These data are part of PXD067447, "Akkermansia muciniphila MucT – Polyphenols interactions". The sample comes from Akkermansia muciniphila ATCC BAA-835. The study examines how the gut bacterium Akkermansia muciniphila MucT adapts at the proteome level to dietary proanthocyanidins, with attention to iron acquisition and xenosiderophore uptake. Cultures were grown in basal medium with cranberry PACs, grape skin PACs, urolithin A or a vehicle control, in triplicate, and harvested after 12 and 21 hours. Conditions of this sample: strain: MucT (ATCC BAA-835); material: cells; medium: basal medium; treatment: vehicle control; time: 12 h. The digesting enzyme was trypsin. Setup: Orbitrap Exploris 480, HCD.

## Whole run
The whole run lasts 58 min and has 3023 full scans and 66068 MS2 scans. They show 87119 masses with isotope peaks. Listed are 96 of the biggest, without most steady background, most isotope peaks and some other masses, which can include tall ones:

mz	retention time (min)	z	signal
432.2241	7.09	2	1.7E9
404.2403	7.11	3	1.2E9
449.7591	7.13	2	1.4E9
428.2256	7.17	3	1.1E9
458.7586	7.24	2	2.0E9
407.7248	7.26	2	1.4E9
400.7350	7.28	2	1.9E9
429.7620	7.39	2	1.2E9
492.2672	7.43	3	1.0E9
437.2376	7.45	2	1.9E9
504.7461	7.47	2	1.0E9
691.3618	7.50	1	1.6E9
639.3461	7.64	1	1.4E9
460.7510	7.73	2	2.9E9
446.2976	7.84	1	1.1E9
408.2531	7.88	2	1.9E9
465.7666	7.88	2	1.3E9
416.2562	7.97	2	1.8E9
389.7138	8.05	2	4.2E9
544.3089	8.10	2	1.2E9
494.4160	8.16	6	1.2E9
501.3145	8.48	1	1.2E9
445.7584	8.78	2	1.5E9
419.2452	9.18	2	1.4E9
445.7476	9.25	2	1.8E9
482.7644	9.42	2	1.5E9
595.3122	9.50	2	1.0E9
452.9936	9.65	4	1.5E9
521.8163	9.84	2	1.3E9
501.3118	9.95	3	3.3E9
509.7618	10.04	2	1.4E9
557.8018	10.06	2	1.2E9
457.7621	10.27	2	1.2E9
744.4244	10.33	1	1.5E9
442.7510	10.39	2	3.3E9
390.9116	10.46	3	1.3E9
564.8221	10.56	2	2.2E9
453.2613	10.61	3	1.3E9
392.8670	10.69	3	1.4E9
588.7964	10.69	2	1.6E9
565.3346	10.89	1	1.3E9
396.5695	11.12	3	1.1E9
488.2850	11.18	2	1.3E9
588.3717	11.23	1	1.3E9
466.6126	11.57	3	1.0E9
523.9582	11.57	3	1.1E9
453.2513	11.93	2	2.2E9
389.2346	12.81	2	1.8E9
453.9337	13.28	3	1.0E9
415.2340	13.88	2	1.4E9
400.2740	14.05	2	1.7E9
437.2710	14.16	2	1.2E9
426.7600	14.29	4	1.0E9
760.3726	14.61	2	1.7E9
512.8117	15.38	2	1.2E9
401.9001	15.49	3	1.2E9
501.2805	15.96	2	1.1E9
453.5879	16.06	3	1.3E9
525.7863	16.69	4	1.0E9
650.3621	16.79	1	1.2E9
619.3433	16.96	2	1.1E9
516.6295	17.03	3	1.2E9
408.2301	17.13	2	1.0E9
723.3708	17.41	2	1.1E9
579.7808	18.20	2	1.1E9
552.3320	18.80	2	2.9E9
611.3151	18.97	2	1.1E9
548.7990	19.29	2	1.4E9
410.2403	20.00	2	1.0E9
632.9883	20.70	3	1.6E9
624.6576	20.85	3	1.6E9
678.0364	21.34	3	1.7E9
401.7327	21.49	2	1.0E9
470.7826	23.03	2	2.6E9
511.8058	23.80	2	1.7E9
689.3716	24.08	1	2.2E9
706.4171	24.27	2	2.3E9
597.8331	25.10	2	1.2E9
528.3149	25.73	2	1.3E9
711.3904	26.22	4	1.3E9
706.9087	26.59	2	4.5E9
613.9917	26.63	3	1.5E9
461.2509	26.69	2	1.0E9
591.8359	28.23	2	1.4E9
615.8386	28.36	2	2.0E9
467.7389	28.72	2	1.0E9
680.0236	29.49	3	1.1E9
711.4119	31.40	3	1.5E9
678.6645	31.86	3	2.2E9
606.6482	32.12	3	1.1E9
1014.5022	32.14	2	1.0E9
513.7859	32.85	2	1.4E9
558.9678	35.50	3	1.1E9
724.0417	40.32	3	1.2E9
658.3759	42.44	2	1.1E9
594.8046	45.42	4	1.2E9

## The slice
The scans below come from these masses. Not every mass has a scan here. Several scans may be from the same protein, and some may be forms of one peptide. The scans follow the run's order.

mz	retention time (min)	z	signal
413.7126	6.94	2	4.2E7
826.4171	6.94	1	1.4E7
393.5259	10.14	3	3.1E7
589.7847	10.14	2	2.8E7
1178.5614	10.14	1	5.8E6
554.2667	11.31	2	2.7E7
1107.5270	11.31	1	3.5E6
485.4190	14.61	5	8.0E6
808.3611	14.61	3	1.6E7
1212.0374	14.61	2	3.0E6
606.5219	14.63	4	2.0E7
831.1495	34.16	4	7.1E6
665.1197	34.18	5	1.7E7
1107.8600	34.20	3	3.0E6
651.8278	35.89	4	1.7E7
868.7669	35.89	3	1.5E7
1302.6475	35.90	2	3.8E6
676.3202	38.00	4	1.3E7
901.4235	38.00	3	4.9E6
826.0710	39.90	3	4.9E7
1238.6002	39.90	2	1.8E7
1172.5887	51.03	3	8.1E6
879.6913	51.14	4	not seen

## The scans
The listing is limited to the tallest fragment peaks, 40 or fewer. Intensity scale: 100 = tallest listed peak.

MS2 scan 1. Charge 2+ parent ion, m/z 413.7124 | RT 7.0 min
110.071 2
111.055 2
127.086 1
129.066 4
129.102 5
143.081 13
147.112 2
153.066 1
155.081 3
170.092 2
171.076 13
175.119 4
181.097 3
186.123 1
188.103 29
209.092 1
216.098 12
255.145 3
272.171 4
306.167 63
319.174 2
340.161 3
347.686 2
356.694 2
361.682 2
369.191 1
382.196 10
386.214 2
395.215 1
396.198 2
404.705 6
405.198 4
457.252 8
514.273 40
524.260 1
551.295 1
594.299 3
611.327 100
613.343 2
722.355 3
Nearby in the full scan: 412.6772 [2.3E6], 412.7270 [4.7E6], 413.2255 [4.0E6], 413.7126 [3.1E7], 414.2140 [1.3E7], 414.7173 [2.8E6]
First choice: NTPGANPR
Est. probability: 0.99
Protein: Sulfatase (Amuc_1755, B2UML7)
Annotation:
ion	m/z
y1	175.119
y2	272.171
y3	386.214
y4	457.252
y5	514.273
y6	611.327
y6 2+	306.167
y7 2+	356.694
b2	216.098
y2-NH3	255.145
y3-NH3	369.191
y6-NH3	594.299
y7-H2O 2+	347.686
a2	188.103
precursor-H2O 2+	404.705
precursor-NH3 2+	405.198
internal PG-CO	127.086
internal GA	129.066
internal PG	155.081
internal PGAN	340.161

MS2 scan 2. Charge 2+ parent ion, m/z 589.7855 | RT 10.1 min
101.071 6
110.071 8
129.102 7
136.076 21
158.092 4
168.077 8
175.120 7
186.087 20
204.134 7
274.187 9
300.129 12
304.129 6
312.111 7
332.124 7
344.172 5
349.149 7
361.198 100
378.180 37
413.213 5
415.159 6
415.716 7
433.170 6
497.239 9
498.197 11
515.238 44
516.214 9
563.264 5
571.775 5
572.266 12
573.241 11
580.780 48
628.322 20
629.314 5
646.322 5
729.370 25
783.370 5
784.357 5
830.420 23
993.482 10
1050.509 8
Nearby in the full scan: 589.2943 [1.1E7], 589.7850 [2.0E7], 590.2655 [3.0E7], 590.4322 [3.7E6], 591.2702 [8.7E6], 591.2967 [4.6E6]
First choice: QGYTTIHC(pam)GK
Est. probability: 0.90
Protein: Sulfatase (Amuc_1755, B2UML7)
Annotation:
ion	m/z
y2	204.134
y3	378.180
y4	515.238
y5	628.322
y6	729.370
y7	830.420
y7 2+	415.716
y8	993.482
y8 2+	497.239
y9	1050.509
b2	186.087
b3	349.149
y1-H2O	129.102
b2-H2O	168.077
b3-NH3	332.124
b4-NH3	433.170
b6-H2O	646.322
b7-H2O	783.370
b7-NH3	784.357
a1	101.071
a2	158.092
precursor-H2O 2+	580.780
internal HC(pam)	312.111
H immonium	110.071
Y immonium	136.076

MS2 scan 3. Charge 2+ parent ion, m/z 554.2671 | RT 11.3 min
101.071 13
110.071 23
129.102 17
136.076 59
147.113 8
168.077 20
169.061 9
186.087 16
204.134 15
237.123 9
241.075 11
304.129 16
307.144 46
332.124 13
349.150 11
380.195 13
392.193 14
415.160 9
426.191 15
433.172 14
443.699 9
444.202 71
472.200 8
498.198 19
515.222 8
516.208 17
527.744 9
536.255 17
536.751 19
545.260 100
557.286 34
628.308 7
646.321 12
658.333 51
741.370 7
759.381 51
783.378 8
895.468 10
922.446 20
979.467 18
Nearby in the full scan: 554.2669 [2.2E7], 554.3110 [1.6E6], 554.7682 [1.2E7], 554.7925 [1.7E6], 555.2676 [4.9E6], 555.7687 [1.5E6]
Compared with scan 2, this peptide measures about 71.04 Da lighter. Recurring here: scan 2's b2, b3 and y2. Moved by the same mass: scan 2's y3 to 307.144, y4 to 444.202, y5 to 557.286, y6 to 658.333, y7 to 759.381.
First choice: QGYTTIHCGK
Est. probability: 0.99
Protein: Sulfatase (Amuc_1755, B2UML7)
Annotation:
ion	m/z
y1	147.113
y2	204.134
y3	307.144
y4	444.202
y5	557.286
y6	658.333
y7	759.381
y7 2+	380.195
y8	922.446
y9	979.467
b2	186.087
b3	349.150
y1-H2O	129.102
y4-H2O	426.191
y7-H2O	741.370
b2-H2O	168.077
b2-NH3	169.061
b3-NH3	332.124
b4-NH3	433.172
b6-H2O	646.321
b7-H2O	783.378
b7-H2O 2+	392.193
b8-H2O 2+	443.699
a1	101.071
precursor-H2O 2+	545.260
internal HC	241.075
H immonium	110.071
Y immonium	136.076

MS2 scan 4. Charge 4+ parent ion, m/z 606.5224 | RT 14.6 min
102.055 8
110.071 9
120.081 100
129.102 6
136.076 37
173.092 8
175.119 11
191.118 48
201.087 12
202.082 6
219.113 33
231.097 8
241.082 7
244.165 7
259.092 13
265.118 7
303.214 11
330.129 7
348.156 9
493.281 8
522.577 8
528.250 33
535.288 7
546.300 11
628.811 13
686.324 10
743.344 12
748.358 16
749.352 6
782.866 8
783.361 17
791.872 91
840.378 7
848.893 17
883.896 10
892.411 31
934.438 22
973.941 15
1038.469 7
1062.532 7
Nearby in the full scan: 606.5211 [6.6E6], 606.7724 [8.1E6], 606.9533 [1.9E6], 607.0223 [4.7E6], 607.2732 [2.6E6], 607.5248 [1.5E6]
First choice: FAEEYSNPNDGHKWSDNEKR
Est. probability: 0.99
Protein: Sulfatase (Amuc_1755, B2UML7)
Annotation:
ion	m/z
y1	175.119
y2	303.214
y4	546.300
y6	748.358
y7	934.438
y8	1062.532
y10 2+	628.811
y11 2+	686.324
y12 2+	743.344
y13 2+	791.872
y13 3+	528.250
y14 2+	848.893
y15 2+	892.411
y16 2+	973.941
y17 2+	1038.469
b2	219.113
b3	348.156
y13-H2O 2+	782.866
y13-NH3 2+	783.361
y14-NH3 2+	840.378
y15-NH3 2+	883.896
a2	191.118
internal AE-CO	173.092
internal AE	201.087
internal SN	202.082
internal EE-CO	231.097
internal EE-H2O	241.082
internal EE	259.092
internal AEE	330.129
E immonium	102.055
H immonium	110.071
F immonium	120.081
Y immonium	136.076

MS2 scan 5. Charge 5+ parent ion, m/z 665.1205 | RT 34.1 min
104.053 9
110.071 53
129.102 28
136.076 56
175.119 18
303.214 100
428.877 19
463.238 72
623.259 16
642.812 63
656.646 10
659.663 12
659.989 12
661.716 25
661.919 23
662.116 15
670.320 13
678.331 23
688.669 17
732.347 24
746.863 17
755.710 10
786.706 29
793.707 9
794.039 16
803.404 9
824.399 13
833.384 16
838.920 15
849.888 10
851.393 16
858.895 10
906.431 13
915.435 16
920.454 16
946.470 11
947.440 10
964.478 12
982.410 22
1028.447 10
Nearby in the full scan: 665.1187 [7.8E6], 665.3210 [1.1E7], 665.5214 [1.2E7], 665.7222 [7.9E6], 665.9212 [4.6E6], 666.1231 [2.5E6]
First choice: EADKPFYLYMSHYAIHAPFDMRGYDKR
Est. probability: 0.99
Protein: Sulfatase (Amuc_1755, B2UML7)
Annotation:
ion	m/z
y1	175.119
y2	303.214
y7 2+	463.238
y10 2+	642.812
y10 3+	428.877
y11 2+	678.331
y12 2+	746.863
y13 2+	803.404
y14 2+	838.920
y15 2+	920.454
y16 3+	659.663
y17 3+	688.669
y18 3+	732.347
y19 3+	786.706
y20 3+	824.399
b7	851.393
b8	964.478
b14 2+	858.895
b15 2+	915.435
b6-H2O	670.320
b7-H2O	833.384
b8-H2O	946.470
b14-H2O 2+	849.888
b15-H2O 2+	906.431
precursor-NH3 5+	661.716
M immonium	104.053
H immonium	110.071
Y immonium	136.076
precursor-NH3 5+ M+1	661.919
precursor-NH3 5+ M+2	662.116

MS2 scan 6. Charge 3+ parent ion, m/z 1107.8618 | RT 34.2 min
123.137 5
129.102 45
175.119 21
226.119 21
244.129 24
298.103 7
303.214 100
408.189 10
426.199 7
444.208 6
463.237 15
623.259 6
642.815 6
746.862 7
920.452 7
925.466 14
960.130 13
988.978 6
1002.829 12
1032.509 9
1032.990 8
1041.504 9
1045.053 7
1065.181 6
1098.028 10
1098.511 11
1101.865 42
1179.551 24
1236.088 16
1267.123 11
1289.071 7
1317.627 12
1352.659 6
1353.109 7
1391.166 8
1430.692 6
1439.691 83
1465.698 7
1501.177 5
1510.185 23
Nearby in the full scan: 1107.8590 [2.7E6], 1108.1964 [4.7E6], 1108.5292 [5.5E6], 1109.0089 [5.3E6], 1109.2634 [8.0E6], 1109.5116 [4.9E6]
The same neutral mass as scan 5, at another charge and at about the same time. The peaks in common include scan 5's y1, y2, y7 2+, y10 2+, y12 2+ and y15 2+.
First choice: EADKPFYLYMSHYAIHAPFDMRGYDKR
Est. probability: 0.99
Protein: Sulfatase (Amuc_1755, B2UML7)
Annotation:
ion	m/z
y1	175.119
y2	303.214
y7	925.466
y7 2+	463.237
y10 2+	642.815
y12 2+	746.862
y15 2+	920.452
y16 2+	988.978
y17 2+	1032.509
y18 2+	1098.028
y19 2+	1179.551
y20 2+	1236.088
y21 2+	1317.627
y22 2+	1391.166
y23 2+	1439.691
y24 3+	1002.829
b4	444.208
b7 2+	426.199
b25 2+	1510.185
y23-H2O 2+	1430.692
b3-H2O	298.103
b25-H2O 2+	1501.177
precursor-H2O 3+	1101.865
internal DK	244.129
internal PFY	408.189

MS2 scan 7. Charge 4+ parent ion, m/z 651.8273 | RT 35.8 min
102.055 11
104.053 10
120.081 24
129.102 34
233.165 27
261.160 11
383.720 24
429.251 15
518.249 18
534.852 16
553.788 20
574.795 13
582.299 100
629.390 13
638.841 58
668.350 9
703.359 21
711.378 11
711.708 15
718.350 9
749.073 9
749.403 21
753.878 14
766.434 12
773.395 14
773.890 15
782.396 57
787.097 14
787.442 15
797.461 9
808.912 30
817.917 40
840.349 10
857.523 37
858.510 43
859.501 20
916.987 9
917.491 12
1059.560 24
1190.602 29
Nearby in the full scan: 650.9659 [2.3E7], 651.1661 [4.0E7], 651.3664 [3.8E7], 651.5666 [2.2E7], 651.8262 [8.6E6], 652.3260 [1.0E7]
First choice: LFGFDYNIAGTEIGGPADYRGSRK
Est. probability: 0.90
Protein: Sulfatase (Amuc_1755, B2UML7)
Annotation:
ion	m/z
y6	766.434
y6 2+	383.720
y10 2+	553.788
y11 2+	582.299
y12 2+	638.841
y13 2+	703.359
y15 2+	782.396
y16 2+	817.917
b2	261.160
y1-H2O	129.102
y6-NH3	749.403
y15-H2O 2+	773.395
y15-NH3 2+	773.890
y16-H2O 2+	808.912
b7-NH3	840.349
a2	233.165
E immonium	102.055
F immonium	120.081

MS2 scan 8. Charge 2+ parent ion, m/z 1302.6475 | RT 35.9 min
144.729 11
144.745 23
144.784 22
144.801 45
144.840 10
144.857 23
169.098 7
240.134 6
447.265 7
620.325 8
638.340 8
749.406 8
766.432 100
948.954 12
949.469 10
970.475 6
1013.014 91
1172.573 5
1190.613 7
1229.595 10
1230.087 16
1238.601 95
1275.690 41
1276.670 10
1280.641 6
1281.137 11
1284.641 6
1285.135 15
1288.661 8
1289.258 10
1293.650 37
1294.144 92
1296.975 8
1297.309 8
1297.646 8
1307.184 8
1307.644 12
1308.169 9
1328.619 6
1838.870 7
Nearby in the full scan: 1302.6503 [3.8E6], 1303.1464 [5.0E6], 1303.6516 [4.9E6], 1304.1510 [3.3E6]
First choice: LFGFDYNIAGTEIGGPADYRGSRK
Est. probability: 0.90
Protein: Sulfatase (Amuc_1755, B2UML7)
Annotation:
ion	m/z
y4	447.265
y6	766.432
y12	1276.670
y19 2+	1013.014
y22 2+	1172.573
b8	970.475
b12	1328.619
b18	1838.870
b23 2+	1229.595
y6-NH3	749.406
precursor-H2O 2+	1293.650
precursor-NH3 2+	1294.144
internal PA	169.098
b23 2+ M+1	1230.087

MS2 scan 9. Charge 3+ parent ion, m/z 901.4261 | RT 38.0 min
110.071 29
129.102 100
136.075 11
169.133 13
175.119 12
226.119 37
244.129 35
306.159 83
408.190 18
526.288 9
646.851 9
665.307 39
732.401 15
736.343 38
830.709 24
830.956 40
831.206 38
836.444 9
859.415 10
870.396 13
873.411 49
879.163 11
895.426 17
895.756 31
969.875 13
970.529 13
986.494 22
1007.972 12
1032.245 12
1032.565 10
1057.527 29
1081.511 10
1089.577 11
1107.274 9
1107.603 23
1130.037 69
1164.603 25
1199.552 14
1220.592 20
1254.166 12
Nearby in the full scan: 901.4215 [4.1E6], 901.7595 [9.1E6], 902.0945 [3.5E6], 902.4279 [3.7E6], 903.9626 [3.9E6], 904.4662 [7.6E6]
Against scan 6, the neutral mass is about 619.31 Da lighter. Recurring here: that scan's y1. Shifted by that mass, divided by the ion's charge: scan 6's y7 to 306.159 (y2 here), y21 2+ to 1007.972 (y16 2+ here), y22 2+ to 1081.511 (y17 2+ here), y23 2+ to 1130.037 (y18 2+ here).
First choice: EADKPFYLYMSHYAIHAPFDMR
Est. probability: 0.99
Protein: Sulfatase (Amuc_1755, B2UML7)
Annotation:
ion	m/z
y1	175.119
y2	306.159
y5	665.307
y6	736.343
y7	873.411
y8	986.494
y9	1057.527
y10	1220.592
y16 2+	1007.972
y17 2+	1081.511
y18 2+	1130.037
precursor-H2O 3+	895.426
precursor-NH3 3+	895.756
internal DK	244.129
internal PFY	408.190
H immonium	110.071
Y immonium	136.075

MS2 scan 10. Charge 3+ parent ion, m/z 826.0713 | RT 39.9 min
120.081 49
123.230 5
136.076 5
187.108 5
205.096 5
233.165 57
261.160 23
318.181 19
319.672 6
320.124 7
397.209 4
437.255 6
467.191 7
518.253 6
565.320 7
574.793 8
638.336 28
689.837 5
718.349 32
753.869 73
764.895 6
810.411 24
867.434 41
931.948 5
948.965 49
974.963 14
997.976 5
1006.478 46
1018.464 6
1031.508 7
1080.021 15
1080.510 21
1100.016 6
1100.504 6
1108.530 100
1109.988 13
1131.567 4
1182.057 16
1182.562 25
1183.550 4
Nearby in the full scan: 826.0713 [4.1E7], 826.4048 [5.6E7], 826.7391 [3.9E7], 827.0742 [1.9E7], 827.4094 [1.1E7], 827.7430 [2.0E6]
Compared with scan 7, this peptide measures about 128.09 Da lighter. The peaks in common include scan 7's b2. Shifted by that mass, divided by the ion's charge: that scan's y6 to 638.336 (y5 here), y6 2+ to 319.672 (y5 2+ here), y11 2+ to 518.253 (y10 2+ here), y12 2+ to 574.793 (y11 2+ here), y15 2+ to 718.349 (y14 2+ here).
First choice: LFGFDYNIAGTEIGGPADYRGSR
Est. probability: 0.99
Protein: Sulfatase (Amuc_1755, B2UML7)
Annotation:
ion	m/z
y5	638.336
y5 2+	319.672
y10 2+	518.253
y11 2+	574.793
y13 2+	689.837
y14 2+	718.349
y15 2+	753.869
y16 2+	810.411
y17 2+	867.434
y18 2+	948.965
y19 2+	1006.478
y20 2+	1080.021
y21 2+	1108.530
y22 2+	1182.057
b2	261.160
b3	318.181
y10-NH3	1018.464
y21-NH3 2+	1100.016
b10-H2O	1080.510
a2	233.165
internal FG	205.096
internal GFD	320.124
internal FGFD	467.191
F immonium	120.081
Y immonium	136.076
y22 2+ M+1	1182.562

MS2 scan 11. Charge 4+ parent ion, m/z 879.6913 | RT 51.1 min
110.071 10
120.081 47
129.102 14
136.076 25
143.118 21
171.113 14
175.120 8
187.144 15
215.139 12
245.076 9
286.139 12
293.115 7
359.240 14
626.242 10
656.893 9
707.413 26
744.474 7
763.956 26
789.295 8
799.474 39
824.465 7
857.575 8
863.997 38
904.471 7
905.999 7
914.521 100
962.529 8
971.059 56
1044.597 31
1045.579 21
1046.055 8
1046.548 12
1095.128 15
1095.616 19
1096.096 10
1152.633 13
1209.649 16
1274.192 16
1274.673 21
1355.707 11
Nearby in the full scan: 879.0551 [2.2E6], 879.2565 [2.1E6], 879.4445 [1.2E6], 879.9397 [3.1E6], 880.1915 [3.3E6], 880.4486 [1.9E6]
First choice: GLDENNYYENDTFLTEALTQEALKRLDAIR
Est. probability: 0.99
Protein: Sulfatase (Amuc_1755, B2UML7)
Annotation:
ion	m/z
y1	175.120
y3	359.240
y11 2+	656.893
y12 2+	707.413
y13 2+	763.956
y14 2+	799.474
y15 2+	863.997
y16 2+	914.521
y17 2+	971.059
y18 2+	1044.597
y19 2+	1095.128
y20 2+	1152.633
y21 2+	1209.649
y23 2+	1355.707
b2	171.113
b3	286.139
y16-NH3 2+	905.999
b6-NH3	626.242
a2	143.118
internal LT-CO	187.144
internal LT	215.139
internal DE	245.076
internal YE	293.115
F immonium	120.081
Y immonium	136.076

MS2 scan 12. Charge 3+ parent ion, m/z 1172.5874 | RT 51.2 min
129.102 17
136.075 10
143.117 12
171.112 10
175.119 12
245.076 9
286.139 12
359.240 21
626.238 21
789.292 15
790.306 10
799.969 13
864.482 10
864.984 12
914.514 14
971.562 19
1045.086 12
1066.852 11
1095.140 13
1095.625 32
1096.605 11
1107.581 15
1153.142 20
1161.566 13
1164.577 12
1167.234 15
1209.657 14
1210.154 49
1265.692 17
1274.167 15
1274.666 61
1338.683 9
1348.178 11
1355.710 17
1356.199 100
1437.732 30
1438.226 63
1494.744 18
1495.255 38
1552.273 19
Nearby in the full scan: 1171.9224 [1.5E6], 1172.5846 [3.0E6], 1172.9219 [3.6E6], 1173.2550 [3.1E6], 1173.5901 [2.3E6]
Same neutral mass as scan 11, at another charge and at about the same time. Recurring here: that scan's b2, b3, y1, y3, y16 2+, y21 2+ and y23 2+.
First choice: GLDENNYYENDTFLTEALTQEALKRLDAIR
Est. probability: 0.90
Protein: Sulfatase (Amuc_1755, B2UML7)
Annotation:
ion	m/z
y1	175.119
y3	359.240
y16 2+	914.514
y21 2+	1209.657
y22 2+	1274.167
y23 2+	1355.710
b2	171.112
b3	286.139
b6-NH3	626.238
b7-NH3	789.292
a2	143.117
Y immonium	136.075

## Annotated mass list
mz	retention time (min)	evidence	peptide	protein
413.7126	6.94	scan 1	NTPGANPR	Sulfatase (B2UML7)
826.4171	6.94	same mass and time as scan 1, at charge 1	NTPGANPR	Sulfatase (B2UML7)
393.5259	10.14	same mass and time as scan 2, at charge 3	QGYTTIHC(pam)GK	Sulfatase (B2UML7)
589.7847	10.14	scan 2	QGYTTIHC(pam)GK	Sulfatase (B2UML7)
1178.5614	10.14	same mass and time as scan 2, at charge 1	QGYTTIHC(pam)GK	Sulfatase (B2UML7)
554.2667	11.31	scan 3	QGYTTIHCGK	Sulfatase (B2UML7)
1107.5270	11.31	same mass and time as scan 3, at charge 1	QGYTTIHCGK	Sulfatase (B2UML7)
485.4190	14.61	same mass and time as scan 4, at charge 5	FAEEYSNPNDGHKWSDNEKR	Sulfatase (B2UML7)
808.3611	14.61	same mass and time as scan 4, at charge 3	FAEEYSNPNDGHKWSDNEKR	Sulfatase (B2UML7)
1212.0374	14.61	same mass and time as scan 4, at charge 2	FAEEYSNPNDGHKWSDNEKR	Sulfatase (B2UML7)
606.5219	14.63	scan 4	FAEEYSNPNDGHKWSDNEKR	Sulfatase (B2UML7)
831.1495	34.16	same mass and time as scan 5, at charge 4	EADKPFYLYMSHYAIHAPFDMRGYDKR	Sulfatase (B2UML7)
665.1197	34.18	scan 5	EADKPFYLYMSHYAIHAPFDMRGYDKR	Sulfatase (B2UML7)
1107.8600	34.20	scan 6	EADKPFYLYMSHYAIHAPFDMRGYDKR	Sulfatase (B2UML7)
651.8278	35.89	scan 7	LFGFDYNIAGTEIGGPADYRGSRK	Sulfatase (B2UML7)
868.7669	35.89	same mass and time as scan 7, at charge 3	LFGFDYNIAGTEIGGPADYRGSRK	Sulfatase (B2UML7)
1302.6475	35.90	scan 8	LFGFDYNIAGTEIGGPADYRGSRK	Sulfatase (B2UML7)
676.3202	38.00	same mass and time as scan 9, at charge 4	EADKPFYLYMSHYAIHAPFDMR	Sulfatase (B2UML7)
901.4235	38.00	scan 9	EADKPFYLYMSHYAIHAPFDMR	Sulfatase (B2UML7)
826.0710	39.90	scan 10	LFGFDYNIAGTEIGGPADYRGSR	Sulfatase (B2UML7)
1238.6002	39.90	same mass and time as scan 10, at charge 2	LFGFDYNIAGTEIGGPADYRGSR	Sulfatase (B2UML7)
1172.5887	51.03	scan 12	GLDENNYYENDTFLTEALTQEALKRLDAIR	Sulfatase (B2UML7)
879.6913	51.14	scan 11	GLDENNYYENDTFLTEALTQEALKRLDAIR	Sulfatase (B2UML7)

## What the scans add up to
- Scans 1, 2, 3, 4, 5, 6, 7, 8, 9, 10, 11 and 12: 8 peptides of Sulfatase (Amuc_1755, B2UML7). These scans cover residues 185-194, 201-232, 242-271 and 276-322 of its 562 residues.